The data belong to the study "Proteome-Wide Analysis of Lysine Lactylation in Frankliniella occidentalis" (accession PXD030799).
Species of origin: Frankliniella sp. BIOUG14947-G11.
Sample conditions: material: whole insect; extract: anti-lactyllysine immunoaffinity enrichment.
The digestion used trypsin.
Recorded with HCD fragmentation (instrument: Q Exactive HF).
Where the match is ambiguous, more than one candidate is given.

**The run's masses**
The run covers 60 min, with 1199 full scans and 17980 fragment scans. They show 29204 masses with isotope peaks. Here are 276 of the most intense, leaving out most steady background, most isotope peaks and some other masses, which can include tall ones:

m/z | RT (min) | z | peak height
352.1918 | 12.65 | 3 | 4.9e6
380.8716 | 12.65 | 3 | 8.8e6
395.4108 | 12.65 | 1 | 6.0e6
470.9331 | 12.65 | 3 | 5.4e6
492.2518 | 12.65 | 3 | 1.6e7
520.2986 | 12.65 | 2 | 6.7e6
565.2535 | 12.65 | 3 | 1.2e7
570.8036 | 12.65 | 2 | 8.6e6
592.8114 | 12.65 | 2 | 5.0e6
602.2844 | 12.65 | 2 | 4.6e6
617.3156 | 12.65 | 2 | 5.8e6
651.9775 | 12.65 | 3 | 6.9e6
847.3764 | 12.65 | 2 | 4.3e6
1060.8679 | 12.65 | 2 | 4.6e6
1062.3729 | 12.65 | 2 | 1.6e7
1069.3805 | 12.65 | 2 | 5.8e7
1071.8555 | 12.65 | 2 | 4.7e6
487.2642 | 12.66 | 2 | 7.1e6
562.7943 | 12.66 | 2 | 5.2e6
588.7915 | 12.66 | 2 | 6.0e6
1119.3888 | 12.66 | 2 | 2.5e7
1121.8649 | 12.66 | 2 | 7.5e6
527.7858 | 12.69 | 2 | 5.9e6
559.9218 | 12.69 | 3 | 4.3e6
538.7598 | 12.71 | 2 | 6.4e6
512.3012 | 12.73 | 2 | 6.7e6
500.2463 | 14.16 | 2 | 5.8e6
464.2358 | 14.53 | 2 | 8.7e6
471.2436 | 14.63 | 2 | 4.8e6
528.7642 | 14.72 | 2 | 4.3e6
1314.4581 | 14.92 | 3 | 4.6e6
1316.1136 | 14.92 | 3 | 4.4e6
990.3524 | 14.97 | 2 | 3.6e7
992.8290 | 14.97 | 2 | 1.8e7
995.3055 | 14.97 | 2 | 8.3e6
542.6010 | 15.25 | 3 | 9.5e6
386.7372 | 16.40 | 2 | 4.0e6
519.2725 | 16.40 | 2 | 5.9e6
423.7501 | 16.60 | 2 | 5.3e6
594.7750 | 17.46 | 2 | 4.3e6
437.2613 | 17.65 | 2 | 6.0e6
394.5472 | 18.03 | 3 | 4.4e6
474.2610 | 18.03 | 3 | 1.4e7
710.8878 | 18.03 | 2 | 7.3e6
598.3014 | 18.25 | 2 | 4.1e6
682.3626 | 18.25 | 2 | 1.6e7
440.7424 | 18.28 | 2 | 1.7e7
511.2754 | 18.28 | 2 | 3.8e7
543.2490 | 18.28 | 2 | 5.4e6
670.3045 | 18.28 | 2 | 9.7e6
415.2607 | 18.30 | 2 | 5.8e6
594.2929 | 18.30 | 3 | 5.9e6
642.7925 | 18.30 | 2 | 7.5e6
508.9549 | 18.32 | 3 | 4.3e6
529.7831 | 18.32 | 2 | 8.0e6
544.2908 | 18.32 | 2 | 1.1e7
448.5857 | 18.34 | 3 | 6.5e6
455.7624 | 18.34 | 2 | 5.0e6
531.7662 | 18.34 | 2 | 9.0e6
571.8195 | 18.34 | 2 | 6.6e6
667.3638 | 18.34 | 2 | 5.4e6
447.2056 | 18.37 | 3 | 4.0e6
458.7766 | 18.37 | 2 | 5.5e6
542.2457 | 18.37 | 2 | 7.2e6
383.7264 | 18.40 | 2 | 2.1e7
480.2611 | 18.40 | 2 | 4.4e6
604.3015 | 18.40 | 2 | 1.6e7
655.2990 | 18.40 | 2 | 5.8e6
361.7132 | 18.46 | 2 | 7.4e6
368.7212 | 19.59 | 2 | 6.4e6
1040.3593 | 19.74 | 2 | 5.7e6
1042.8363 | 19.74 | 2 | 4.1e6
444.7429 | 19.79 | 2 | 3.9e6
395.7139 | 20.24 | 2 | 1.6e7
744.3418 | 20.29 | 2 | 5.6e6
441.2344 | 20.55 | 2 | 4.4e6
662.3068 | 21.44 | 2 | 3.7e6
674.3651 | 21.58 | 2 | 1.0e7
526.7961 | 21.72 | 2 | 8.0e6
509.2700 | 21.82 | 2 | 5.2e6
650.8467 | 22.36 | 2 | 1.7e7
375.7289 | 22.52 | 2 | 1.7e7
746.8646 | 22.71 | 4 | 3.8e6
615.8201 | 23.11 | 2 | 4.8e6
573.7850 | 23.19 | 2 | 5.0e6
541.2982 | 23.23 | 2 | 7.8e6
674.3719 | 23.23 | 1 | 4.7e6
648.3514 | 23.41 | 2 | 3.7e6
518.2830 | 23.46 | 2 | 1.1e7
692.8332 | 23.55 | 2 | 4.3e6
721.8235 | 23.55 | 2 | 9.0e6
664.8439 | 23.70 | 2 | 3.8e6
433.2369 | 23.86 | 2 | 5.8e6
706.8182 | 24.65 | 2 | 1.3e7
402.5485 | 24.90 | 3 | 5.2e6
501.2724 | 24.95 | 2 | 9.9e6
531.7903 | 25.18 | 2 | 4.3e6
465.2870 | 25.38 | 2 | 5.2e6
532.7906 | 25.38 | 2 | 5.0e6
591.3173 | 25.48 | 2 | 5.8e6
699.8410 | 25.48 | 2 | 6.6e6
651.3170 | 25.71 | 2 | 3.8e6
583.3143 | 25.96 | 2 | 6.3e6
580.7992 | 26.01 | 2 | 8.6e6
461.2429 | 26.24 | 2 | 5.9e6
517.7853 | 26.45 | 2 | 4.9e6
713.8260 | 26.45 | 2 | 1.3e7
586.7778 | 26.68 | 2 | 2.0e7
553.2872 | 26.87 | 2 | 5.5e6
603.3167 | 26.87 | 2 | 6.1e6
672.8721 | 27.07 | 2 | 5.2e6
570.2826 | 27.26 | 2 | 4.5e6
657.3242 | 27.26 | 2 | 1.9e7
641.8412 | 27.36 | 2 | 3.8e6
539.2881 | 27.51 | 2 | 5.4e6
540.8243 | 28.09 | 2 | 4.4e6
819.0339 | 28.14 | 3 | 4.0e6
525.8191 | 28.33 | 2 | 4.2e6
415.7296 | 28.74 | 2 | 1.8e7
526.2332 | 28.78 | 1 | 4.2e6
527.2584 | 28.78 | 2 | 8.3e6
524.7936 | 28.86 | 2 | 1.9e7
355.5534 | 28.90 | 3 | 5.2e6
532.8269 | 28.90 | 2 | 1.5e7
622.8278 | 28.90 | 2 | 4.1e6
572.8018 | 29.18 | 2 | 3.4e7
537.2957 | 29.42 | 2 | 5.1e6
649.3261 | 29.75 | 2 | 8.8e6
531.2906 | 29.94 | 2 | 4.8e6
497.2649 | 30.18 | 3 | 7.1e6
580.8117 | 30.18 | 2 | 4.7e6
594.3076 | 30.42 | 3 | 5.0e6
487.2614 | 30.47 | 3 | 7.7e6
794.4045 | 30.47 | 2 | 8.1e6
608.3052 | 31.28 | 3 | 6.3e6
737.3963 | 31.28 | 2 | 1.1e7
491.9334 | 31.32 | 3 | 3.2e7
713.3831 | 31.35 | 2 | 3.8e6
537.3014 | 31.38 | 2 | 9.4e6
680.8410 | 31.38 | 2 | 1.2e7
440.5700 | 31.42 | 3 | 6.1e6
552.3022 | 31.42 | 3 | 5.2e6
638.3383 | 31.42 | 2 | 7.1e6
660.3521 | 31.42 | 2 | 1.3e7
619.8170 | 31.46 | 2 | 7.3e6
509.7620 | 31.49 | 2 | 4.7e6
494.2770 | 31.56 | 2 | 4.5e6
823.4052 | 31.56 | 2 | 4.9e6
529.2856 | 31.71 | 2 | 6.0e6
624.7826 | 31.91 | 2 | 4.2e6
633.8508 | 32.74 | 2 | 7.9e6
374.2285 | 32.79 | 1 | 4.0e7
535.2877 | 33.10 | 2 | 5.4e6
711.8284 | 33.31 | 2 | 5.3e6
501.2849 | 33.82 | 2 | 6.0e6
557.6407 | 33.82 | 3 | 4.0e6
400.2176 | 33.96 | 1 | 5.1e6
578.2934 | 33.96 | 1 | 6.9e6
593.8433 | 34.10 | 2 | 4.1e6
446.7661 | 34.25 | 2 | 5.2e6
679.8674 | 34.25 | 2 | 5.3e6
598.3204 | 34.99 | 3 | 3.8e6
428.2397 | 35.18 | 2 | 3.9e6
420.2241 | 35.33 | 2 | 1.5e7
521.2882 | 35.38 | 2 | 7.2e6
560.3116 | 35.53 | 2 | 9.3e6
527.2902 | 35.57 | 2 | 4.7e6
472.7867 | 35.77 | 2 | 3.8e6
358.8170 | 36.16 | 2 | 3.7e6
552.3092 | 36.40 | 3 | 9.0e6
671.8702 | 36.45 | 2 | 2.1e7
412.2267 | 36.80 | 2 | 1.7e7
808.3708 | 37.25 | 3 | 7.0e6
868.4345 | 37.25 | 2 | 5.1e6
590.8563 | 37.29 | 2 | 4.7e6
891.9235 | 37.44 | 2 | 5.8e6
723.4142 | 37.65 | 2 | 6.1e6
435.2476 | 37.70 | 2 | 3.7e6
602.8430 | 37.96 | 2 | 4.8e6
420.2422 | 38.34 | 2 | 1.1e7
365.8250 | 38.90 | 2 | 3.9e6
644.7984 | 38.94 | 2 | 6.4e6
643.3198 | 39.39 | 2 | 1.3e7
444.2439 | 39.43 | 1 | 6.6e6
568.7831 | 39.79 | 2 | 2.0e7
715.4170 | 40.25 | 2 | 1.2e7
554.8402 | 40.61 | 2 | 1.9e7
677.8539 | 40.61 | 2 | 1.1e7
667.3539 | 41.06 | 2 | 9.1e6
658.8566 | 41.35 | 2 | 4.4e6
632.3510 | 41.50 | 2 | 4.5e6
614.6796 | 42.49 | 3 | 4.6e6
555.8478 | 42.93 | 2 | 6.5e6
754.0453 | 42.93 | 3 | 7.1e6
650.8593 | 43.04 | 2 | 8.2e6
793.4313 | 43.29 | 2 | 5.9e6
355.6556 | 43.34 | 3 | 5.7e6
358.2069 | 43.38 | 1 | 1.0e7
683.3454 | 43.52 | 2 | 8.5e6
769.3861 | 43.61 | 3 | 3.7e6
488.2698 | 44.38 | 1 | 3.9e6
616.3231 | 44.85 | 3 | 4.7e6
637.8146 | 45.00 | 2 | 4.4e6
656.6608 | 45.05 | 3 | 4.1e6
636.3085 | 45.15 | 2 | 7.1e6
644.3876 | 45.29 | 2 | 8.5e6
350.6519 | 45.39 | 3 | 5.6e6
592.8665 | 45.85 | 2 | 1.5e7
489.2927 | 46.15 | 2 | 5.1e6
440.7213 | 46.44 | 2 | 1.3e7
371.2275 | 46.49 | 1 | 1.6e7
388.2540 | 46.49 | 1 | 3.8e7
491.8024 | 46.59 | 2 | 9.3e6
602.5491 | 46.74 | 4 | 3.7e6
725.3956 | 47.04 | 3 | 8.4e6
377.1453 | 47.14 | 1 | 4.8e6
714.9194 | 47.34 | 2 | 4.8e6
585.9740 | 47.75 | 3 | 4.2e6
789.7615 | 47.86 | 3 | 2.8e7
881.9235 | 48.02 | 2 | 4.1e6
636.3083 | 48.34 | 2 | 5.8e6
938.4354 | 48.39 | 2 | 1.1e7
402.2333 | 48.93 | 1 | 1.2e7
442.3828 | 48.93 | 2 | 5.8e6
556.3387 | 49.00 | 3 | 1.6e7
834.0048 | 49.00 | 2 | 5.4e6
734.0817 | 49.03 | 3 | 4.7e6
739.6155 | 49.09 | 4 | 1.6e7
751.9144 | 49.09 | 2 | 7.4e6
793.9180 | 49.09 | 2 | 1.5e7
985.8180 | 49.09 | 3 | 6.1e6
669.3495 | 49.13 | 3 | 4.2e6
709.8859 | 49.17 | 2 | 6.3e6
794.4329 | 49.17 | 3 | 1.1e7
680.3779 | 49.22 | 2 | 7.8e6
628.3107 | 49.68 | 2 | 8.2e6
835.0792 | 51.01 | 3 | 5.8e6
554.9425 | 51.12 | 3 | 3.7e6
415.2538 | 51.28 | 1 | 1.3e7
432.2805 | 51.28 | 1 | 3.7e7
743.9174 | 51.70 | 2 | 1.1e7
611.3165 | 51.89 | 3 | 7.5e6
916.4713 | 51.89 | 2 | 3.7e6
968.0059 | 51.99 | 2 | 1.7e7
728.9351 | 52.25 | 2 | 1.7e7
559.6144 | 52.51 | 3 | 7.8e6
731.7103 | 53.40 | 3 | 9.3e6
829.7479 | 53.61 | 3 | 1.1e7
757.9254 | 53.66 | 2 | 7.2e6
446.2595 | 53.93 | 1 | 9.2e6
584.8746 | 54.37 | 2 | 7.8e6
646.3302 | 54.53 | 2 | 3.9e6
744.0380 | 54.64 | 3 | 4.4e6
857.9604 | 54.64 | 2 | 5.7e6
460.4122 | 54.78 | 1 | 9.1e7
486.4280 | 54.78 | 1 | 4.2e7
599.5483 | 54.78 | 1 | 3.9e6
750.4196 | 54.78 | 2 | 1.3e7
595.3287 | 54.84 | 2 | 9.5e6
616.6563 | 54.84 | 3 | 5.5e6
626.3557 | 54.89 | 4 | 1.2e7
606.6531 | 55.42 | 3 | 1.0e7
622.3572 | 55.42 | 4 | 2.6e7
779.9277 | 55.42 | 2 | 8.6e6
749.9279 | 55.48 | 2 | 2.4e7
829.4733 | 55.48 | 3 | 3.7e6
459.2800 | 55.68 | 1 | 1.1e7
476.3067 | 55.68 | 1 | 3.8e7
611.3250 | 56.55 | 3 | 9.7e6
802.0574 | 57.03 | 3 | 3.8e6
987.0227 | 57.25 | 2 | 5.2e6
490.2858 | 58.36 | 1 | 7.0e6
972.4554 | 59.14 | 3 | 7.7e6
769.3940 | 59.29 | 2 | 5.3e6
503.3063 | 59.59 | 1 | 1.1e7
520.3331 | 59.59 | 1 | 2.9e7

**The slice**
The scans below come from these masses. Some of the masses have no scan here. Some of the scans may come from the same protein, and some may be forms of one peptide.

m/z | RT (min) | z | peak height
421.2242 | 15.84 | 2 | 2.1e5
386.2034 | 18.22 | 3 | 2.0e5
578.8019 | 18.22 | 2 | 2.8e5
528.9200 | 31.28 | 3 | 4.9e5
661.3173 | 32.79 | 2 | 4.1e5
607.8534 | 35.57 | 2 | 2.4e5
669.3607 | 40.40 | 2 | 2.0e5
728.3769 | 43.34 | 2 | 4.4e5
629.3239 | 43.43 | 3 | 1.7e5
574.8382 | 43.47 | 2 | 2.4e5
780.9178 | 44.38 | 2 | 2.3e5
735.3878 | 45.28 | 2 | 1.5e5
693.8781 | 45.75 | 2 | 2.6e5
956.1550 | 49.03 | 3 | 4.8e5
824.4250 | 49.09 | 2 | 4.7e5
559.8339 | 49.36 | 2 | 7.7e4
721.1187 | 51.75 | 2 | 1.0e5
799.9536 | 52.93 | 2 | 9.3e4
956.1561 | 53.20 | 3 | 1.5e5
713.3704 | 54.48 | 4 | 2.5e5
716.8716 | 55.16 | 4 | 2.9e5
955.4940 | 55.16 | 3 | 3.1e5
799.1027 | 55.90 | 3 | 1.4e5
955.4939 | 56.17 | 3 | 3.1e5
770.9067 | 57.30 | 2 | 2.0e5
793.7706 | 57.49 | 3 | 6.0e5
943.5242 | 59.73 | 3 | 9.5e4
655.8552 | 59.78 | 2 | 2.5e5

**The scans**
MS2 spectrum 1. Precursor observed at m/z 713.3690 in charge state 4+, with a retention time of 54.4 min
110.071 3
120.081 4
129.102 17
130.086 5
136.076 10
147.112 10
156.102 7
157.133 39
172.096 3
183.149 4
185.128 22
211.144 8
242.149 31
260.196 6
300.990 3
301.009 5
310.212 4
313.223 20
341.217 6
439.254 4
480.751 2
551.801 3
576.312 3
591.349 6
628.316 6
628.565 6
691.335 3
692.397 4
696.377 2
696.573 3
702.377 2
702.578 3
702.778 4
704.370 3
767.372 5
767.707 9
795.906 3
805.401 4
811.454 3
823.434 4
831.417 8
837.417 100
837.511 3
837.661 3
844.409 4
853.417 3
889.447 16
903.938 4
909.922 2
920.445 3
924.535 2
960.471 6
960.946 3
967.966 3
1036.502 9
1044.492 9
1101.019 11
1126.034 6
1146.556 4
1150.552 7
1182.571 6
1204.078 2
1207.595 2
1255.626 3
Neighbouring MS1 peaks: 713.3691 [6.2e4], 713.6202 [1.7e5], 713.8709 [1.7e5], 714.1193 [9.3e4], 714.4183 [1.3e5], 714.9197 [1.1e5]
Interpretation: ALGVPLVEHQTDLMK(+72.02)GEHMTPAYLK (prob. 80%)
Source protein: Glutathione S-transferase 1 (LOC113202715, A0A9C6XVB2, Frankliniella occidentalis), if the peptide is right
Explained peaks: 147.11 y1 | 260.20 y2 | 591.35 y5 | 692.40 y6 | 823.43 y7 | 480.75 y8^2 | 1146.56 y10 | 795.91 y13^2 | 853.42 y14^2 | 903.94 y15^2 | 967.97 y16^2 | 1036.50 y17^2 | 691.34 y17^3 | 1101.02 y18^2 | 1150.55 y19^2 | 767.37 y19^3 | 1255.63 y21^2 | 837.42 y21^3 | 889.45 y23^3 | 185.13 b2 | 242.15 b3 | 341.22 b4 | 129.10 y1-H2O | 130.09 y1-NH3 | 844.41 y14-H2O^2 | 157.13 a2 | 313.22 a4 | 183.15 int PL-CO | 211.14 int PL | 310.21 int VPL | 439.25 int PLVE | 576.31 int PLVEH | 704.37 int PLVEHQ | 110.07 imm(H) | 136.08 imm(Y) | 767.71 y19^3 13C

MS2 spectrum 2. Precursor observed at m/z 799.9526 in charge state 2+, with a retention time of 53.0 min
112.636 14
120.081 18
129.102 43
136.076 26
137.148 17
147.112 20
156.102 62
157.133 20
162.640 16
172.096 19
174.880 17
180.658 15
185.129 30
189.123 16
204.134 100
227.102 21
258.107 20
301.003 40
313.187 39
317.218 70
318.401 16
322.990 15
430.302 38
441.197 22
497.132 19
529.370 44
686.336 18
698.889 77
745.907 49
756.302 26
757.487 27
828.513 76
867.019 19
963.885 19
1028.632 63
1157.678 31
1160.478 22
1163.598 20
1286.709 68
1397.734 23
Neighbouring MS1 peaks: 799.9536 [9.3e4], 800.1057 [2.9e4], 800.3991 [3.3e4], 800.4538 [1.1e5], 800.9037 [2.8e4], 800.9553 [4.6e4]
Interpretation: LAQEEK(+72.02)ADIVILGK (prob. 90%)
Source protein: Electron transfer flavoprotein subunit beta (LOC113210262, A0A6J1SST6, Frankliniella occidentalis)
Explained peaks: 147.11 y1 | 204.13 y2 | 317.22 y3 | 430.30 y4 | 529.37 y5 | 757.49 y7 | 828.51 y8 | 1028.63 y9 | 1157.68 y10 | 1286.71 y11 | 185.13 b2 | 313.19 b3 | 129.10 y1-H2O | 698.89 y12-H2O^2 | 157.13 a2 | 258.11 int QE

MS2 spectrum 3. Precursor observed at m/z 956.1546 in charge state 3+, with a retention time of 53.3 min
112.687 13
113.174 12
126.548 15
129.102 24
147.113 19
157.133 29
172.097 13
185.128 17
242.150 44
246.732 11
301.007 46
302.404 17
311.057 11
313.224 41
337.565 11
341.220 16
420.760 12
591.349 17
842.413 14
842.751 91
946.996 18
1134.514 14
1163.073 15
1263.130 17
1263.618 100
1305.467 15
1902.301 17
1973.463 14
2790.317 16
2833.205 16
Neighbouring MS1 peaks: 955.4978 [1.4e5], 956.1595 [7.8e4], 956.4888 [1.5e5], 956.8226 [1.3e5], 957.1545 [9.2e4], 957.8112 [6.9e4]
Interpretation: ALGVPLVEHQ(+0.98)TDLMK(+86.04)GEHMTPAYLK selected as M+1 (prob. 40%)
Source protein: Glutathione S-transferase 1 (LOC113202715, A0A9C6XVB2, Frankliniella occidentalis), if the peptide is right
Explained peaks: 147.11 y1 | 591.35 y5 | 1263.13 y21^2 | 185.13 b2 | 242.15 b3 | 341.22 b4 | 129.10 y1-H2O | 157.13 a2 | 313.22 a4

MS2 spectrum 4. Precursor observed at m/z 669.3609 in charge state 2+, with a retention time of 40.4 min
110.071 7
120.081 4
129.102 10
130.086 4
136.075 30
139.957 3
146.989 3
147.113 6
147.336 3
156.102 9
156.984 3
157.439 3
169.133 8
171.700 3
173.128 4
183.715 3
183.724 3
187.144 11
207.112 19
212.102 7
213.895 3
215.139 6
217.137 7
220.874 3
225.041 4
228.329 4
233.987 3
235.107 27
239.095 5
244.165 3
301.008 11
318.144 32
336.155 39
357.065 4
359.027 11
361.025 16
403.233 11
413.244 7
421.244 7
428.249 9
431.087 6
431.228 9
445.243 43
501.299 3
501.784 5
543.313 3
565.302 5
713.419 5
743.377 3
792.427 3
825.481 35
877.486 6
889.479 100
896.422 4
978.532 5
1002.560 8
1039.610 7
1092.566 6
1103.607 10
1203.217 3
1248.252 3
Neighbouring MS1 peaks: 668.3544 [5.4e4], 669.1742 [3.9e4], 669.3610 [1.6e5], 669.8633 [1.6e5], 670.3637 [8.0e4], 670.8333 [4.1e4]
Interpretation: YATLPNIM(+15.99)K(+72.02)AK (prob. 90%)
Source protein: Electron transfer flavoprotein subunit beta (LOC113210262, A0A6J1SST6, Frankliniella occidentalis)
Explained peaks: 147.11 y1 | 565.30 y4 | 792.43 y6 | 889.48 y7 | 445.24 y7^2 | 1002.56 y8 | 501.78 y8^2 | 1103.61 y9 | 235.11 b2 | 336.16 b3 | 129.10 y1-H2O | 130.09 y1-NH3 | 501.30 y4-CH4SO | 825.48 y7-CH4SO | 413.24 y7-CH4SO^2 | 1039.61 y9-CH4SO | 318.14 b3-H2O | 431.23 b4-H2O | 207.11 a2 | 187.14 int TL-CO | 212.10 int PN | 215.14 int TL | 743.38 int PNIM(+15.99)K(+72.02)A | 136.08 imm(Y)

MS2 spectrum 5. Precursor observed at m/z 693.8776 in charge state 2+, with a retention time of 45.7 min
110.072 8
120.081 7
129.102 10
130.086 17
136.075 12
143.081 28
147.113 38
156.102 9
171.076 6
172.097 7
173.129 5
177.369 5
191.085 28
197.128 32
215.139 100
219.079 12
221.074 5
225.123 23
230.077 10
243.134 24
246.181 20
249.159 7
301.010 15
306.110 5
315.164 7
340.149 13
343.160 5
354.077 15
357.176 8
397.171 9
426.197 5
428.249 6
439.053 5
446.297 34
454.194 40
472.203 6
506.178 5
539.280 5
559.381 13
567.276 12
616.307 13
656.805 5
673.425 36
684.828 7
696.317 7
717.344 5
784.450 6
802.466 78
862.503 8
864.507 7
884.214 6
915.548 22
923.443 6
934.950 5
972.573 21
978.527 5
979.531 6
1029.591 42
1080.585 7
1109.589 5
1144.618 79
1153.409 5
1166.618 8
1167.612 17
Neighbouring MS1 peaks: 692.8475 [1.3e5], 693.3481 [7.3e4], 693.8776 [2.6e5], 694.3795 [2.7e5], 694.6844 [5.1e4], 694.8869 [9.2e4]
Interpretation: EIDGGLENIK(+72.02)VK (prob. 90%)
Source protein: Electron transfer flavoprotein subunit beta (LOC113210262, A0A6J1SST6, Frankliniella occidentalis)
Explained peaks: 147.11 y1 | 246.18 y2 | 446.30 y3 | 559.38 y4 | 673.43 y5 | 802.47 y6 | 915.55 y7 | 972.57 y8 | 1029.59 y9 | 1144.62 y10 | 243.13 b2 | 472.20 b5 | 129.10 y1-H2O | 130.09 y1-NH3 | 784.45 y6-H2O | 225.12 b2-H2O | 340.15 b3-H2O | 397.17 b4-H2O | 454.19 b5-H2O | 567.28 b6-H2O | 696.32 b7-H2O | 923.44 b9-H2O | 215.14 a2 | 230.08 int DGG | 343.16 int IDGG | 357.18 int LEN | 428.25 int NIK(+72.02)

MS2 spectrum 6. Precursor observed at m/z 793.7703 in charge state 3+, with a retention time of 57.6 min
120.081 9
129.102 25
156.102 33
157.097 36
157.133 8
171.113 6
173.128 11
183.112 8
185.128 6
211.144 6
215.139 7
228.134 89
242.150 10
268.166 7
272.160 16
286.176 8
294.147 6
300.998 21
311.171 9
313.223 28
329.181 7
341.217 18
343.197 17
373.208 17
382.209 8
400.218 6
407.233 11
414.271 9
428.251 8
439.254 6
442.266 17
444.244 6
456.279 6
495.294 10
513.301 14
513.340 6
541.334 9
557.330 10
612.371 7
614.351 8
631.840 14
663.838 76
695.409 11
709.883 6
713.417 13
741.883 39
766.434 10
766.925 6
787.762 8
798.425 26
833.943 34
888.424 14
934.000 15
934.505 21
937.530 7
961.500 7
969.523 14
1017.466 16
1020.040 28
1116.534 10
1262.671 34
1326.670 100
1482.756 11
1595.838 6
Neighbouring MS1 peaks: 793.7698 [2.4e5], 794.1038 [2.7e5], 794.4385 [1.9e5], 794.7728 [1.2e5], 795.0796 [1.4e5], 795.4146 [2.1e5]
Interpretation: GVALTAK(+72.02)ALGVPLVEHQTDLM(+15.99)K (prob. 90%)
Source protein: Glutathione S-transferase 1 (LOC113202715, A0A9C6XVB2, Frankliniella occidentalis)
Explained peaks: 294.15 y2 | 407.23 y3 | 888.42 y7 | 1017.47 y8 | 1116.53 y9 | 1326.67 y11 | 663.84 y11^2 | 1482.76 y13 | 741.88 y13^2 | 1595.84 y14 | 798.43 y14^2 | 833.94 y15^2 | 934.00 y16^2 | 969.52 y17^2 | 1020.04 y18^2 | 157.10 b2 | 228.13 b3 | 341.22 b4 | 442.27 b5 | 513.30 b6 | 713.42 b7 | 1262.67 y11-CH4SO | 631.84 y11-CH4SO^2 | 709.88 y13-CH4SO^2 | 495.29 b6-H2O | 695.41 b7-H2O | 937.53 b10-NH3 | 129.10 a2 | 313.22 a4 | 414.27 a5 | 787.76 precursor-H2O^3 | 157.13 int AL-CO | 171.11 int VA | 185.13 int AL | 211.14 int PL | 215.14 int LT | 242.15 int ALG | 268.17 int ALT-H2O | 272.16 int AK(+72.02) | 286.18 int ALT | 343.20 int AK(+72.02)A | 373.21 int TAK(+72.02) | 439.25 int PLVE | 444.24 int TAK(+72.02)A | 456.28 int AK(+72.02)AL | 934.51 y16^2 13C

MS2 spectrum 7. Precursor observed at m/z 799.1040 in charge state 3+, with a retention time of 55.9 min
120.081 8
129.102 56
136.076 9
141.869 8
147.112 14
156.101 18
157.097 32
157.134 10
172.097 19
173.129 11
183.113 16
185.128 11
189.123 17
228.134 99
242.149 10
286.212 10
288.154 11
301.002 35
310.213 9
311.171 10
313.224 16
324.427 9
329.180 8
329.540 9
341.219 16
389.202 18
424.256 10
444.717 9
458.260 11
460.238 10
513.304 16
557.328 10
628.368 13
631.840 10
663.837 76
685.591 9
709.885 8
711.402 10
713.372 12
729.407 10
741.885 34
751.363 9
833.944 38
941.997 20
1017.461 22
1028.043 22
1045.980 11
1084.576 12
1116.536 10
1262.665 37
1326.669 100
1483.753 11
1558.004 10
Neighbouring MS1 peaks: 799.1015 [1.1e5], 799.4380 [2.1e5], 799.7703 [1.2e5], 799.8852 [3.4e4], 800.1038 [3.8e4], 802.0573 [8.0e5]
Interpretation: GVALTAK(+86.04)ALGVPLVEHQTDLM(+15.99)K selected as M+2 (prob. 90%)
Source protein: Glutathione S-transferase 1 (LOC113202715, A0A9C6XVB2, Frankliniella occidentalis)
Explained peaks: 147.11 y1 | 751.36 y6 | 444.72 y7^2 | 1017.46 y8 | 1116.54 y9 | 1326.67 y11 | 663.84 y11^2 | 713.37 y12^2 | 741.89 y13^2 | 833.94 y15^2 | 157.10 b2 | 228.13 b3 | 341.22 b4 | 513.30 b6 | 458.26 y4-CH4SO | 1262.67 y11-CH4SO | 631.84 y11-CH4SO^2 | 709.89 y13-CH4SO^2 | 424.26 b5-H2O | 129.10 a2 | 313.22 a4 | 157.13 int AL-CO | 185.13 int AL | 242.15 int ALG | 310.21 int VPL

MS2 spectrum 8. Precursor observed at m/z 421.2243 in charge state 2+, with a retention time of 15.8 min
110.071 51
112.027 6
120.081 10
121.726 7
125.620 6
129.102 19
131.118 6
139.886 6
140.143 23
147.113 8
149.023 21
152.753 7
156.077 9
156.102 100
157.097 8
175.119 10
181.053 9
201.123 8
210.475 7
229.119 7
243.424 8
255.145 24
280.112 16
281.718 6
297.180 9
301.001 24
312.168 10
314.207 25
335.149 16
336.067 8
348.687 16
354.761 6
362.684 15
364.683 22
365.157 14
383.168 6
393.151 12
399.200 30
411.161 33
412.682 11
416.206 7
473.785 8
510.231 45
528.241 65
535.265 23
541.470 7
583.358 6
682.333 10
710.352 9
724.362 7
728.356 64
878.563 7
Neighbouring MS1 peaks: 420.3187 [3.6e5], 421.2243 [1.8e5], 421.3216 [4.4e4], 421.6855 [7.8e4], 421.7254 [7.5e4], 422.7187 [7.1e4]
Interpretation: LK(+72.02)ESGHV (prob. 90%)
Source protein: Electron transfer flavoprotein subunit beta (LOC113210262, A0A6J1SST6, Frankliniella occidentalis)
Explained peaks: 255.15 y2 | 312.17 y3 | 399.20 y4 | 528.24 y5 | 728.36 y6 | 364.68 y6^2 | 314.21 b2 | 724.36 b6 | 362.68 b6^2 | 510.23 y5-H2O | 710.35 y6-H2O | 297.18 b2-NH3 | 411.16 int ESGH | 110.07 imm(H)

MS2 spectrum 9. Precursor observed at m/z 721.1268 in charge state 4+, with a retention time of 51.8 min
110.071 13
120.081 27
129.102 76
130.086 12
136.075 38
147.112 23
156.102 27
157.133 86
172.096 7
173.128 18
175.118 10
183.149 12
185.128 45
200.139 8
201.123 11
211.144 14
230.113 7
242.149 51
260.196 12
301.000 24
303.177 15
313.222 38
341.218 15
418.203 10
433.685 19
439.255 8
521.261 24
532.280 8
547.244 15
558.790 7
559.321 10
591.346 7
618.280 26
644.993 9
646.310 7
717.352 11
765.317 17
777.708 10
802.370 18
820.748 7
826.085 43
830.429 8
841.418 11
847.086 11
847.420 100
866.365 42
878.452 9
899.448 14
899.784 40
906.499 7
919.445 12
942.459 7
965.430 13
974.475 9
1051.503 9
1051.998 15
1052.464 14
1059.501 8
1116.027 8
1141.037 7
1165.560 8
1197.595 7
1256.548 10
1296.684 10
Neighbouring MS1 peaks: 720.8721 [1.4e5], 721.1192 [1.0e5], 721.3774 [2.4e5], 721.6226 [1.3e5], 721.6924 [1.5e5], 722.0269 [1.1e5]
Interpretation: ALGVPLVEHQTDLMK(+86.04)GEHM(+15.99)TPAYLK selected as M+1 (prob. 25%); or ALGVPLVEHQTDLM(+15.99)K(+86.04)GEHMTPAYLK selected as M+1 (prob. 15%)
These differ only in where the modification sits.
Source protein: Glutathione S-transferase 1 (LOC113202715, A0A9C6XVB2, Frankliniella occidentalis), if the peptide is right
Explained peaks under the best match: 147.11 y1 | 260.20 y2 | 591.35 y5 | 1051.50 y17^2 | 1116.03 y18^2 | 1165.56 y19^2 | 847.42 y21^3 | 899.45 y23^3 | 185.13 b2 | 242.15 b3 | 341.22 b4 | 129.10 y1-H2O | 130.09 y1-NH3 | 157.13 a2 | 313.22 a4 | 439.26 int PLVE | 110.07 imm(H) | 136.08 imm(Y) | 899.78 y23^3 13C | 1052.00 y17^2 13C

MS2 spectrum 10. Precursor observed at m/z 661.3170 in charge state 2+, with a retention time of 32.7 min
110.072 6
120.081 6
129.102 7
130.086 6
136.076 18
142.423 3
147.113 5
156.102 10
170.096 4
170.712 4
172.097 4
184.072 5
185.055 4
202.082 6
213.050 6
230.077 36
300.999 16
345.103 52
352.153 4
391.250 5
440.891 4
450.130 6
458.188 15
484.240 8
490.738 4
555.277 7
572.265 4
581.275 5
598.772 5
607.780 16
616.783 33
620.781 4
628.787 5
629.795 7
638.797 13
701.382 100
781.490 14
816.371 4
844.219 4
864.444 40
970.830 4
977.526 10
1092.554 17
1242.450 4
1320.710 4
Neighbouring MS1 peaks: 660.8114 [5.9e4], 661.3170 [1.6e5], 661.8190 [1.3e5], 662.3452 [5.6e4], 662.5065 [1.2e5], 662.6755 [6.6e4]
Interpretation: NDDLYPK(+72.02)DAAK (prob. 90%)
Source protein: Glutathione S-transferase 1 (LOC113202715, A0A9C6XVB2, Frankliniella occidentalis)
Explained peaks: 147.11 y1 | 701.38 y6 | 864.44 y7 | 977.53 y8 | 1092.55 y9 | 230.08 b2 | 345.10 b3 | 458.19 b4 | 129.10 y1-H2O | 130.09 y1-NH3 | 213.05 b2-NH3 | 202.08 a2 | 484.24 int PK(+72.02)DA | 555.28 int PK(+72.02)DAA | 136.08 imm(Y)

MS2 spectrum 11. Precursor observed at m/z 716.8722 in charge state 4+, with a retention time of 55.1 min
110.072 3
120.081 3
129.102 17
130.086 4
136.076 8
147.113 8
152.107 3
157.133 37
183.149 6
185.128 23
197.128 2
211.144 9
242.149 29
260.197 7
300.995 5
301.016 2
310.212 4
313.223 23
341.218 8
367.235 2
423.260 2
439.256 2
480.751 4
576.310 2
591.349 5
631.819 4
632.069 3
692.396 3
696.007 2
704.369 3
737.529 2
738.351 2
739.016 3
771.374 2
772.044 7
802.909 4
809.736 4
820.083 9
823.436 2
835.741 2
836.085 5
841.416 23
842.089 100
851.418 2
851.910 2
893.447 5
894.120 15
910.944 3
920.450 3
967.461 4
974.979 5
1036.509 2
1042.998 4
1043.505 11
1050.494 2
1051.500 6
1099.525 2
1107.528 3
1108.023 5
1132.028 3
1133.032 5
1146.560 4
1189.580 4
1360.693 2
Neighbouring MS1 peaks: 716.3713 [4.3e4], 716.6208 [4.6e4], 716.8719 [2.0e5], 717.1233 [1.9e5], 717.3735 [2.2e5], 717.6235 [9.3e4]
Interpretation: ALGVPLVEHQTDLMK(+86.04)GEHMTPAYLK (prob. 90%)
Source protein: Glutathione S-transferase 1 (LOC113202715, A0A9C6XVB2, Frankliniella occidentalis)
Explained peaks: 147.11 y1 | 260.20 y2 | 423.26 y3 | 591.35 y5 | 692.40 y6 | 823.44 y7 | 480.75 y8^2 | 1146.56 y10 | 1360.69 y11 | 802.91 y13^2 | 910.94 y15^2 | 974.98 y16^2 | 1043.51 y17^2 | 696.01 y17^3 | 1108.02 y18^2 | 739.02 y18^3 | 772.04 y19^3 | 809.74 y20^3 | 842.09 y21^3 | 894.12 y23^3 | 185.13 b2 | 242.15 b3 | 341.22 b4 | 129.10 y1-H2O | 130.09 y1-NH3 | 851.42 y14-H2O^2 | 851.91 y14-NH3^2 | 157.13 a2 | 313.22 a4 | 183.15 int PL-CO | 197.13 int VP | 211.14 int PL | 310.21 int VPL | 367.24 int LGVP | 439.26 int PLVE | 576.31 int PLVEH | 704.37 int PLVEHQ | 110.07 imm(H) | 136.08 imm(Y)

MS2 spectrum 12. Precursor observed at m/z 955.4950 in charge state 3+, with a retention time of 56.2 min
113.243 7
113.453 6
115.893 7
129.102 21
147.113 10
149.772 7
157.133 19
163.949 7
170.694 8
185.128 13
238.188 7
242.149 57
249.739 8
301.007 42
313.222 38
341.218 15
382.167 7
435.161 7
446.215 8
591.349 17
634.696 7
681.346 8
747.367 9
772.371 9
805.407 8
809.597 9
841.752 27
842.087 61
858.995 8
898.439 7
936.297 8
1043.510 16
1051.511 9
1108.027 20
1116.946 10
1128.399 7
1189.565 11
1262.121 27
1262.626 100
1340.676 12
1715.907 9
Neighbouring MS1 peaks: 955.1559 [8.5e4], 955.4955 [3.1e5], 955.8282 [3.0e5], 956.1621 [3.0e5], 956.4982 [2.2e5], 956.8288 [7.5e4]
Interpretation: ALGVPLVEHQTDLMK(+86.04)GEHMTPAYLK (prob. 30%)
Source protein: Glutathione S-transferase 1 (LOC113202715, A0A9C6XVB2, Frankliniella occidentalis), if the peptide is right
Explained peaks: 147.11 y1 | 591.35 y5 | 1043.51 y17^2 | 1108.03 y18^2 | 1262.63 y21^2 | 1340.68 y23^2 | 185.13 b2 | 242.15 b3 | 341.22 b4 | 129.10 y1-H2O | 157.13 a2 | 313.22 a4

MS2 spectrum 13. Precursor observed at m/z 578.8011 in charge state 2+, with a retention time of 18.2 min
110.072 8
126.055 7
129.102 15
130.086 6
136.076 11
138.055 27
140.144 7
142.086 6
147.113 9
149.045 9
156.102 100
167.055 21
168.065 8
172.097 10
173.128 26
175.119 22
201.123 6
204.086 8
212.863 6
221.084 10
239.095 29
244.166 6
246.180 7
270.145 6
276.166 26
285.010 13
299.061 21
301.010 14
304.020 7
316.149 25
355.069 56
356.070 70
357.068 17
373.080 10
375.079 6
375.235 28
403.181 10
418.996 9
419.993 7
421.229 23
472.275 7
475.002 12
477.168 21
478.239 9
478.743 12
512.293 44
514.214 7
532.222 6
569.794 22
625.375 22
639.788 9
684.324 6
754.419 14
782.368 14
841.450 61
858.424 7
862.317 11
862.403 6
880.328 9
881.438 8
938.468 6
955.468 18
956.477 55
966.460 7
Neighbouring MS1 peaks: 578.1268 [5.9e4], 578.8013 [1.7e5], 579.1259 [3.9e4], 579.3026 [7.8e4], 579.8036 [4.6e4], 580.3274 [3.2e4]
Interpretation: K(+72.02)DSELHVTR (prob. 90%)
Source protein: Electron transfer flavoprotein subunit beta (LOC113210262, A0A6J1SST6, Frankliniella occidentalis)
Explained peaks: 175.12 y1 | 276.17 y2 | 375.24 y3 | 512.29 y4 | 625.38 y5 | 754.42 y6 | 841.45 y7 | 421.23 y7^2 | 956.48 y8 | 478.74 y8^2 | 316.15 b2 | 403.18 b3 | 532.22 b4 | 782.37 b6 | 881.44 b7 | 938.47 y8-H2O | 514.21 b4-H2O | 173.13 a1 | 569.79 precursor-H2O^2 | 110.07 imm(H)

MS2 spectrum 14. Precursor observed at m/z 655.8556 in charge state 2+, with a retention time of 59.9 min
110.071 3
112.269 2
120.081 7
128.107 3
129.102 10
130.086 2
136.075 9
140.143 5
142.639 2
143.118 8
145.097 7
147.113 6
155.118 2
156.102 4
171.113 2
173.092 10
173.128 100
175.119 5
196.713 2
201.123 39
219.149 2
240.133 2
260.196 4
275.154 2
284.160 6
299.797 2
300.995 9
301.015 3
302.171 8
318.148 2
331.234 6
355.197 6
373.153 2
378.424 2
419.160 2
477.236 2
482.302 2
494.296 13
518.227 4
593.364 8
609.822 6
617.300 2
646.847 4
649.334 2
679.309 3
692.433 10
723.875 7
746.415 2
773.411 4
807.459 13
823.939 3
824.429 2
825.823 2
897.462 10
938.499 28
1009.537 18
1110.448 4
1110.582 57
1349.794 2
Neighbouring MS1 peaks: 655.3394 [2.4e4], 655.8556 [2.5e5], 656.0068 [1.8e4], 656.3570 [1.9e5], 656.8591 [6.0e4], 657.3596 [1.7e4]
Interpretation: TVTAMDVVYALK (prob. 99%)
Source protein: Histone H4 (LOC127751549, A0A9C6XU46, Frankliniella occidentalis)
Explained peaks: 147.11 y1 | 260.20 y2 | 331.23 y3 | 494.30 y4 | 593.36 y5 | 692.43 y6 | 807.46 y7 | 938.50 y8 | 1009.54 y9 | 1110.58 y10 | 201.12 b2 | 302.17 b3 | 129.10 y1-H2O | 130.09 y1-NH3 | 284.16 b3-H2O | 355.20 b4-H2O | 173.13 a2 | 646.85 precursor-H2O^2 | 145.10 int TA-CO | 173.09 int TA | 419.16 int TAMD | 477.24 int DVVY | 136.08 imm(Y)

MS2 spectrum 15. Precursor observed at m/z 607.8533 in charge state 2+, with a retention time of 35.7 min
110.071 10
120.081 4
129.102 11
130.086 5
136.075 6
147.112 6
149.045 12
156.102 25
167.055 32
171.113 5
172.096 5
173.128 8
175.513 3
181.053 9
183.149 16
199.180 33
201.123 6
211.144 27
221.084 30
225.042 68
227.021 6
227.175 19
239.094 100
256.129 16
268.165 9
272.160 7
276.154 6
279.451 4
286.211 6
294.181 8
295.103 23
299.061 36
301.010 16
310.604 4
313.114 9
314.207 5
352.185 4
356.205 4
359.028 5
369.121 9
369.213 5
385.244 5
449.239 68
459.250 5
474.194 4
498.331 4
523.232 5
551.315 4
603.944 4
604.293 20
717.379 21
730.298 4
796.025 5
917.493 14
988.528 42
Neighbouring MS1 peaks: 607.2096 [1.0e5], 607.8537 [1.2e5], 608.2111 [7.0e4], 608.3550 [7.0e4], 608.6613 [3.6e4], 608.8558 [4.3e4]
Interpretation: ILAK(+72.02)LAQEEK (prob. 90%)
Source protein: Electron transfer flavoprotein subunit beta (LOC113210262, A0A6J1SST6, Frankliniella occidentalis)
Explained peaks: 147.11 y1 | 276.15 y2 | 604.29 y5 | 717.38 y6 | 917.49 y7 | 459.25 y7^2 | 988.53 y8 | 551.32 y9^2 | 227.18 b2 | 498.33 b4 | 129.10 y1-H2O | 130.09 y1-NH3 | 199.18 a2 | 385.24 int LAK(+72.02)

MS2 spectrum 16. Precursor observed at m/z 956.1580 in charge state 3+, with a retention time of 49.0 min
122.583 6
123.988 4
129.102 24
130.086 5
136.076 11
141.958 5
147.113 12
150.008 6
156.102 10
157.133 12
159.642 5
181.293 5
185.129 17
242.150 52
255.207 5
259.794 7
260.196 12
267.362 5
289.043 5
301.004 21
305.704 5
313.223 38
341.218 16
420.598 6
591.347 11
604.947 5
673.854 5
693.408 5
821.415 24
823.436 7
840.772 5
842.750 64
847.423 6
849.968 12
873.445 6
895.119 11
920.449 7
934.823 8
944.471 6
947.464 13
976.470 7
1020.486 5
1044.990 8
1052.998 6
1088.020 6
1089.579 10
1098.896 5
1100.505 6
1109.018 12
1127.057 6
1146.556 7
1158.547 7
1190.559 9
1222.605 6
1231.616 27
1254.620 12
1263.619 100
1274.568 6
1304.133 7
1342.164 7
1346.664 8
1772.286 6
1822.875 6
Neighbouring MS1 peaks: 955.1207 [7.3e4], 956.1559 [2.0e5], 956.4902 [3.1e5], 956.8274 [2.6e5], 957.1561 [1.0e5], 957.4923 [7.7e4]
Compared with scan 11, the neutral mass is about 1.99 Da heavier. Recurring here: scan 11's b2, b3, b4, y1, y2, y5, y7 and y10. Shifted by that mass, divided by the ion's charge: that scan's y18^2 to 1109.02.
Interpretation: ALGVPLVEHQTDLM(+15.99)K(+72.02)GEHMTPAYLK (prob. 90%)
Source protein: Glutathione S-transferase 1 (LOC113202715, A0A9C6XVB2, Frankliniella occidentalis)
Explained peaks: 147.11 y1 | 260.20 y2 | 591.35 y5 | 823.44 y7 | 1146.56 y10 | 1346.66 y11 | 1822.88 y15 | 1109.02 y18^2 | 1158.55 y19^2 | 1263.62 y21^2 | 185.13 b2 | 242.15 b3 | 341.22 b4 | 1088.02 b19^2 | 1222.61 b22^2 | 1304.13 b23^2 | 129.10 y1-H2O | 130.09 y1-NH3 | 1100.51 y18-NH3^2 | 1231.62 y21-CH4SO^2 | 1254.62 y21-H2O^2 | 157.13 a2 | 313.22 a4 | 934.82 precursor-CH4SO^3 | 136.08 imm(Y)

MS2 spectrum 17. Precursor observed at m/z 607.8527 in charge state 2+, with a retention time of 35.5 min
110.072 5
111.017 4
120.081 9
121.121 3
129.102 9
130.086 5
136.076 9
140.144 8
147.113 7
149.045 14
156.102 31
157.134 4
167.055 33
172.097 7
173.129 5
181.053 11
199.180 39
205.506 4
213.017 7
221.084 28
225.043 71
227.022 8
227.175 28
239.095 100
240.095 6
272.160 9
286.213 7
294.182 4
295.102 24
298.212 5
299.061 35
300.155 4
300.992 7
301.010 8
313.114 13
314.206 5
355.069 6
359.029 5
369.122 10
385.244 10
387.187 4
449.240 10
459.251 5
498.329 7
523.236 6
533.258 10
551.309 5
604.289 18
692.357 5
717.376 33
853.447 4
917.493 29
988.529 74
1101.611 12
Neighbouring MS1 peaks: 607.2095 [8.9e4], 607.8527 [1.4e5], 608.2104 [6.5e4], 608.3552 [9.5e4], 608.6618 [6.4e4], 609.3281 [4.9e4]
Same precursor as scan 15 and at about the same time. Recurring here: that scan's b4, y1, y5, y6, y7, y7^2, y8 and y9^2.
Interpretation: ILAK(+72.02)LAQEEK (prob. 90%)
Source protein: Electron transfer flavoprotein subunit beta (LOC113210262, A0A6J1SST6, Frankliniella occidentalis)
Explained peaks: 147.11 y1 | 533.26 y4 | 604.29 y5 | 717.38 y6 | 917.49 y7 | 459.25 y7^2 | 988.53 y8 | 1101.61 y9 | 551.31 y9^2 | 227.18 b2 | 298.21 b3 | 498.33 b4 | 129.10 y1-H2O | 130.09 y1-NH3 | 387.19 y3-H2O | 199.18 a2 | 385.24 int LAK(+72.02)

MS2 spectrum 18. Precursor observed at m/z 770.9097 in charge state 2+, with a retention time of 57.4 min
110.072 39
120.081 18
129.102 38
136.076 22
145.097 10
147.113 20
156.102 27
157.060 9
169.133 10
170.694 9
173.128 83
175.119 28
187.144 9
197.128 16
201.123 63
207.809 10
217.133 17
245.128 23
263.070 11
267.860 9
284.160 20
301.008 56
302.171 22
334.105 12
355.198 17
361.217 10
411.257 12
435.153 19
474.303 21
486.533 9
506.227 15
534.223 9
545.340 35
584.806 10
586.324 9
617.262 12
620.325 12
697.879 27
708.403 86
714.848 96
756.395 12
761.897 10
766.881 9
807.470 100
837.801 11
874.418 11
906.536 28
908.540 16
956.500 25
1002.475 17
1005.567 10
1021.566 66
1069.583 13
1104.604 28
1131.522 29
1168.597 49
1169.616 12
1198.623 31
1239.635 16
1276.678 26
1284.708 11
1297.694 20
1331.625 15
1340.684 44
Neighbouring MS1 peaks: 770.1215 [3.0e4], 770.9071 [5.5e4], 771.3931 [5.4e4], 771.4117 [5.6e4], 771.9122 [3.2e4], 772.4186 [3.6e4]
Compared with scan 14, the neutral mass is about 230.11 Da heavier. Shared peaks include scan 14's b2 and b3. Moved by the same mass: that scan's y8 to 1168.60 (y9 here), y9 to 1239.64 (y10 here), y10 to 1340.68 (y11 here).
Interpretation: TVTAM(+15.99)DVVYALK(+58.01)R (prob. 75%)
Source protein: Histone H4 (LOC127751549, A0A9C6XU46, Frankliniella occidentalis), if the peptide is right
Explained peaks: 175.12 y1 | 361.22 y2 | 474.30 y3 | 545.34 y4 | 708.40 y5 | 807.47 y6 | 906.54 y7 | 1021.57 y8 | 1168.60 y9 | 584.81 y9^2 | 1239.64 y10 | 620.33 y10^2 | 1340.68 y11 | 201.12 b2 | 302.17 b3 | 1104.60 y9-CH4SO | 284.16 b3-H2O | 355.20 b4-H2O | 617.26 b6-H2O | 173.13 a2 | 761.90 precursor-H2O^2 | 263.07 int M(+15.99)D | 334.11 int AM(+15.99)D | 435.15 int TAM(+15.99)D | 136.08 imm(Y)

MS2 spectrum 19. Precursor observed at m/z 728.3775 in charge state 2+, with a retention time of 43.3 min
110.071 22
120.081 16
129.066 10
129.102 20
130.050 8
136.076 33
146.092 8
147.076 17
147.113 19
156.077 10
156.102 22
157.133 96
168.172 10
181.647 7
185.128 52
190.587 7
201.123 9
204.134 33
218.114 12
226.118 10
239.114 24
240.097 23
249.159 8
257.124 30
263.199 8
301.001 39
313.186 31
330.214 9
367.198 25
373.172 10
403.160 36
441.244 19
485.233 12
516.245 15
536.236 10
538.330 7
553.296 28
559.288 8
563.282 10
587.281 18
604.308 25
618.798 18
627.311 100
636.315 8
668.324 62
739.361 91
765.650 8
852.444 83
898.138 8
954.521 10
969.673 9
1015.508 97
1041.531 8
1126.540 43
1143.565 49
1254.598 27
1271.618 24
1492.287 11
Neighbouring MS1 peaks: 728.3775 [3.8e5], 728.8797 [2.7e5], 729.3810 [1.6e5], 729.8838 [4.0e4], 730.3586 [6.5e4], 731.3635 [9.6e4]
Interpretation: AIQQYLADK(+58.01)YGK (prob. 75%)
Source protein: Glutathione S-transferase 1 (LOC113202715, A0A9C6XVB2, Frankliniella occidentalis), if the peptide is right
Explained peaks: 147.11 y1 | 204.13 y2 | 367.20 y3 | 553.30 y4 | 668.32 y5 | 739.36 y6 | 852.44 y7 | 1015.51 y8 | 1143.57 y9 | 1271.62 y10 | 636.32 y10^2 | 185.13 b2 | 313.19 b3 | 441.24 b4 | 604.31 b5 | 129.10 y1-H2O | 1126.54 y9-NH3 | 563.28 y9-H2O^2 | 1254.60 y10-NH3 | 627.31 y10-H2O^2 | 587.28 b5-NH3 | 157.13 a2 | 257.12 int QQ | 373.17 int ADK(+58.01) | 536.24 int ADK(+58.01)Y | 136.08 imm(Y)

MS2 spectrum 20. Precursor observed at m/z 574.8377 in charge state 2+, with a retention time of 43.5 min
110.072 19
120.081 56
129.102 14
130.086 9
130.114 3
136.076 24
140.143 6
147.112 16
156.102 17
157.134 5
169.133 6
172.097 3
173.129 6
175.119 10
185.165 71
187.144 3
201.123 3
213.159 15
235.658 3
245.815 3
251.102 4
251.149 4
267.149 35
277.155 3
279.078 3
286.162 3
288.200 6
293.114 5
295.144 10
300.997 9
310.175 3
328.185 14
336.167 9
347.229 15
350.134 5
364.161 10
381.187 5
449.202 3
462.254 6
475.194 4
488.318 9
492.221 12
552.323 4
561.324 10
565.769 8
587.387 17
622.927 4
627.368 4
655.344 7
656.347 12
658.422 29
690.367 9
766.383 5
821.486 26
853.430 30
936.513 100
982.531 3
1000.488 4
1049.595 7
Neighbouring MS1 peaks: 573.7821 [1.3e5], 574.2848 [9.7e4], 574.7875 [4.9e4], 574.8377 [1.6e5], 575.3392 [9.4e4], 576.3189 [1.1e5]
Interpretation: VIDYAVK(+72.02)IR (prob. 90%)
Source protein: Electron transfer flavoprotein subunit beta (LOC113210262, A0A6J1SST6, Frankliniella occidentalis)
Explained peaks: 175.12 y1 | 288.20 y2 | 488.32 y3 | 587.39 y4 | 658.42 y5 | 821.49 y6 | 936.51 y7 | 1049.60 y8 | 213.16 b2 | 328.19 b3 | 310.18 b3-H2O | 185.17 a2 | 350.13 int DYA | 449.20 int DYAV | 136.08 imm(Y)

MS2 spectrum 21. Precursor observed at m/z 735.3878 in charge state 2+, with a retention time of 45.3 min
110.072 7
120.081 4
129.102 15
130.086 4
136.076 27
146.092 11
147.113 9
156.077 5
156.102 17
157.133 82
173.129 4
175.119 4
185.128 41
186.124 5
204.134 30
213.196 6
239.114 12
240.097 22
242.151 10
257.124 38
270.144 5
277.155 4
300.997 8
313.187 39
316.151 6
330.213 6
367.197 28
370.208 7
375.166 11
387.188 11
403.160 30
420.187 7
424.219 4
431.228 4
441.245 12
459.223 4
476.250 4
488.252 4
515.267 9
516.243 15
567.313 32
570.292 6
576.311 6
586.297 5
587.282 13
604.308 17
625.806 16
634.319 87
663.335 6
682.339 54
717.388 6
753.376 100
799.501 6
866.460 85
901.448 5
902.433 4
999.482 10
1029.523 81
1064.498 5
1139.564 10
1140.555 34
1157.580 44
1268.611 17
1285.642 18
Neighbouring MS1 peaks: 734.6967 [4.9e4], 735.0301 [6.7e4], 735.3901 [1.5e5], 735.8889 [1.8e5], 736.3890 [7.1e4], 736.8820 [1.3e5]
Interpretation: AIQQYLADK(+72.02)YGK (prob. 90%)
Source protein: Glutathione S-transferase 1 (LOC113202715, A0A9C6XVB2, Frankliniella occidentalis)
Explained peaks: 147.11 y1 | 204.13 y2 | 367.20 y3 | 567.31 y4 | 682.34 y5 | 753.38 y6 | 866.46 y7 | 1029.52 y8 | 515.27 y8^2 | 1157.58 y9 | 1285.64 y10 | 185.13 b2 | 313.19 b3 | 441.25 b4 | 604.31 b5 | 717.39 b6 | 129.10 y1-H2O | 130.09 y1-NH3 | 186.12 y2-H2O | 1139.56 y9-H2O | 1140.56 y9-NH3 | 570.29 y9-H2O^2 | 1268.61 y10-NH3 | 634.32 y10-H2O^2 | 424.22 b4-NH3 | 586.30 b5-H2O | 587.28 b5-NH3 | 157.13 a2 | 576.31 a5 | 242.15 int IQ | 257.12 int QQ | 277.16 int YL | 316.15 int DK(+72.02) | 370.21 int IQQ | 387.19 int ADK(+72.02) | 420.19 int QQY | 476.25 int QYLA | 136.08 imm(Y)

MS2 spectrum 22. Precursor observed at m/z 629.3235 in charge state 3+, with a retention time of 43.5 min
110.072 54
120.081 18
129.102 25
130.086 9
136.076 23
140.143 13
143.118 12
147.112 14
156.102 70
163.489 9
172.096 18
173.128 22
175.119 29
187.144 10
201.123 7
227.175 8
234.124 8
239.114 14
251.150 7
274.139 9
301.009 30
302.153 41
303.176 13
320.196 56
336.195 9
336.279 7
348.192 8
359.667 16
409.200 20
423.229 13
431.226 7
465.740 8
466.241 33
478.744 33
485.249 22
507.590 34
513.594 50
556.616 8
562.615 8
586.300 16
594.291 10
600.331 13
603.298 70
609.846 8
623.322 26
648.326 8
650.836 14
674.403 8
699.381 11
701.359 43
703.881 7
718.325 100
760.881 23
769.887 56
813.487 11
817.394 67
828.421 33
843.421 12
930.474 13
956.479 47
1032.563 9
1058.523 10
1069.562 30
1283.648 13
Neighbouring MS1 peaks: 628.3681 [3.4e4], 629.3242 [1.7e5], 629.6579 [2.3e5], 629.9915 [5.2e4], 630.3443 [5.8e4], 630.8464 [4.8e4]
Interpretation: K(+72.02)FHTLEQLVDHYQR (prob. 90%)
Source protein: Cytoplasmic protein NCK1 isoform X1 (LOC113209764, A0A6J1SV84, Frankliniella occidentalis)
Explained peaks: 175.12 y1 | 303.18 y2 | 466.24 y3 | 603.30 y4 | 302.15 y4^2 | 718.33 y5 | 359.67 y5^2 | 817.39 y6 | 409.20 y6^2 | 930.47 y7 | 465.74 y7^2 | 1058.52 y8 | 594.29 y9^2 | 650.84 y10^2 | 701.36 y11^2 | 769.89 y12^2 | 513.59 y12^3 | 843.42 y13^2 | 562.62 y13^3 | 348.19 b2 | 485.25 b3 | 586.30 b4 | 699.38 b5 | 828.42 b6 | 956.48 b7 | 478.74 b7^2 | 1069.56 b8 | 1283.65 b10 | 760.88 y12-H2O^2 | 234.12 b3-H2O^2 | 173.13 a1 | 320.20 a2 | 623.32 precursor-H2O^3 | 239.11 int HT | 110.07 imm(H) | 120.08 imm(F) | 136.08 imm(Y)

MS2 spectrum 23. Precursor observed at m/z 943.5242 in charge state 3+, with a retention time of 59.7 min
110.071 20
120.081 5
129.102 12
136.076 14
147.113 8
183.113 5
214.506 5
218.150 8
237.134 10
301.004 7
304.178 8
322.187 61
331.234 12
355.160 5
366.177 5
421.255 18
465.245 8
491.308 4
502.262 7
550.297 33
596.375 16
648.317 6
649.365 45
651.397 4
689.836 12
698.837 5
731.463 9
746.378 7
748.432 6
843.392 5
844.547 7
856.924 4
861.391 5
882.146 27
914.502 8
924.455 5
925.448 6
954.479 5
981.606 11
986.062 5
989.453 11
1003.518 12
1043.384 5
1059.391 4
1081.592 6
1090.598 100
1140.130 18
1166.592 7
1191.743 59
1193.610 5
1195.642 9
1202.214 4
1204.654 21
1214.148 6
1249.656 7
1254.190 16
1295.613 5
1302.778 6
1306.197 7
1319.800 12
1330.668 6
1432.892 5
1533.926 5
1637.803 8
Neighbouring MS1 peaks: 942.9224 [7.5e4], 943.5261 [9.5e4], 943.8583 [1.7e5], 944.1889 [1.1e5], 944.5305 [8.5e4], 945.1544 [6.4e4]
Interpretation: AIHVEVPAGEYETLQPIHISK(+72.02)ILAK (prob. 85%)
Source protein: Electron transfer flavoprotein subunit beta (LOC113210262, A0A6J1SST6, Frankliniella occidentalis)
Explained peaks: 147.11 y1 | 218.15 y2 | 331.23 y3 | 731.46 y6 | 844.55 y7 | 981.61 y8 | 491.31 y8^2 | 1191.74 y10 | 596.38 y10^2 | 1319.80 y11 | 1432.89 y12 | 1533.93 y13 | 1090.60 y19^2 | 1140.13 y20^2 | 1204.65 y21^2 | 1254.19 y22^2 | 882.15 y23^3 | 322.19 b3 | 421.26 b4 | 550.30 b5 | 649.37 b6 | 1003.52 b10 | 502.26 b10^2 | 1166.59 b11 | 1295.61 b12 | 648.32 b12^2 | 698.84 b13^2 | 1637.80 b15 | 1249.66 b22^2 | 1306.20 b23^2 | 129.10 y1-H2O | 1302.78 y11-NH3 | 651.40 y11-H2O^2 | 1081.59 y19-H2O^2 | 1195.64 y21-H2O^2 | 304.18 b3-H2O | 689.84 b13-H2O^2 | 746.38 b14-H2O^2 | 237.13 int HV | 355.16 int PAGE | 366.18 int HVE | 465.25 int HVEV | 748.43 int PIHISK(+72.02) | 110.07 imm(H) | 136.08 imm(Y)

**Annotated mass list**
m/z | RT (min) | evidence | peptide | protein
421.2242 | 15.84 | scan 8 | LK(+72.02)ESGHV | Electron transfer flavoprotein subunit beta (A0A6J1SST6)
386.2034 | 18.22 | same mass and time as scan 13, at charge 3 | K(+72.02)DSELHVTR | Electron transfer flavoprotein subunit beta (A0A6J1SST6)
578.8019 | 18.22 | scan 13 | K(+72.02)DSELHVTR | Electron transfer flavoprotein subunit beta (A0A6J1SST6)
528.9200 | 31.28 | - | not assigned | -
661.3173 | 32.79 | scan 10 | NDDLYPK(+72.02)DAAK | Glutathione S-transferase 1 (A0A9C6XVB2)
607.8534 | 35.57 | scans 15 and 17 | ILAK(+72.02)LAQEEK | Electron transfer flavoprotein subunit beta (A0A6J1SST6)
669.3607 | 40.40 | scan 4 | YATLPNIM(+15.99)K(+72.02)AK | Electron transfer flavoprotein subunit beta (A0A6J1SST6)
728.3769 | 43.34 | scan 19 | AIQQYLADK(+58.01)YGK (uncertain) | Glutathione S-transferase 1 (A0A9C6XVB2), if the peptide is right
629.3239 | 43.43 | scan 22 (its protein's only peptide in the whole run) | K(+72.02)FHTLEQLVDHYQR | Cytoplasmic protein NCK1 isoform X1 (A0A6J1SV84) (rests on one peptide)
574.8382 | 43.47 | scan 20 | VIDYAVK(+72.02)IR | Electron transfer flavoprotein subunit beta (A0A6J1SST6)
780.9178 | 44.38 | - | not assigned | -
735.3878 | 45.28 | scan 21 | AIQQYLADK(+72.02)YGK | Glutathione S-transferase 1 (A0A9C6XVB2)
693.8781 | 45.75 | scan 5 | EIDGGLENIK(+72.02)VK | Electron transfer flavoprotein subunit beta (A0A6J1SST6)
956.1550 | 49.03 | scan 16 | ALGVPLVEHQTDLM(+15.99)K(+72.02)GEHMTPAYLK | Glutathione S-transferase 1 (A0A9C6XVB2)
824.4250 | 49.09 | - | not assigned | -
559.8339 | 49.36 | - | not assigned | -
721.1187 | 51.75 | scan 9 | ALGVPLVEHQTDLMK(+86.04)GEHM(+15.99)TPAYLK selected as M+1 (only a guess) | Glutathione S-transferase 1 (A0A9C6XVB2), if the peptide is right
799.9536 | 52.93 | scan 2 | LAQEEK(+72.02)ADIVILGK | Electron transfer flavoprotein subunit beta (A0A6J1SST6)
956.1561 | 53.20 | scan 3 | ALGVPLVEHQ(+0.98)TDLMK(+86.04)GEHMTPAYLK selected as M+1 (only a guess) | Glutathione S-transferase 1 (A0A9C6XVB2), if the peptide is right
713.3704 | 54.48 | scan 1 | ALGVPLVEHQTDLMK(+72.02)GEHMTPAYLK (uncertain) | Glutathione S-transferase 1 (A0A9C6XVB2), if the peptide is right
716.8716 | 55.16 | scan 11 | ALGVPLVEHQTDLMK(+86.04)GEHMTPAYLK | Glutathione S-transferase 1 (A0A9C6XVB2)
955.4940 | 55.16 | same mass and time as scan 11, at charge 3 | ALGVPLVEHQTDLMK(+86.04)GEHMTPAYLK | Glutathione S-transferase 1 (A0A9C6XVB2)
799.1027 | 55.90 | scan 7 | GVALTAK(+86.04)ALGVPLVEHQTDLM(+15.99)K selected as M+2 | Glutathione S-transferase 1 (A0A9C6XVB2)
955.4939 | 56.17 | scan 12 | ALGVPLVEHQTDLMK(+86.04)GEHMTPAYLK (only a guess) | Glutathione S-transferase 1 (A0A9C6XVB2), if the peptide is right
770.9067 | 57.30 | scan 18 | TVTAM(+15.99)DVVYALK(+58.01)R (uncertain) | Histone H4 (A0A9C6XU46), if the peptide is right
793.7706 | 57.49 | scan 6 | GVALTAK(+72.02)ALGVPLVEHQTDLM(+15.99)K | Glutathione S-transferase 1 (A0A9C6XVB2)
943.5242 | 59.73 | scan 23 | AIHVEVPAGEYETLQPIHISK(+72.02)ILAK | Electron transfer flavoprotein subunit beta (A0A6J1SST6)
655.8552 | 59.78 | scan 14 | TVTAMDVVYALK | Histone H4 (A0A9C6XU46)

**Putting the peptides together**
- Scans 2, 4, 5, 8, 13, 15, 17, 20 and 23: 8 peptides of Electron transfer flavoprotein subunit beta (LOC113210262, A0A6J1SST6, Frankliniella occidentalis). These scans cover residues 11-19, 84-122, 154-174, 190-200 and 247-253 of its 253 residues.
- Scans 6, 7, 10, 11, 16 and 21: 4 peptides of Glutathione S-transferase 1 (LOC113202715, A0A9C6XVB2, Frankliniella occidentalis). These scans cover residues 16-47 and 69-91 of its 216 residues. Scans 1, 3, 9, 12 and 19 may belong here too.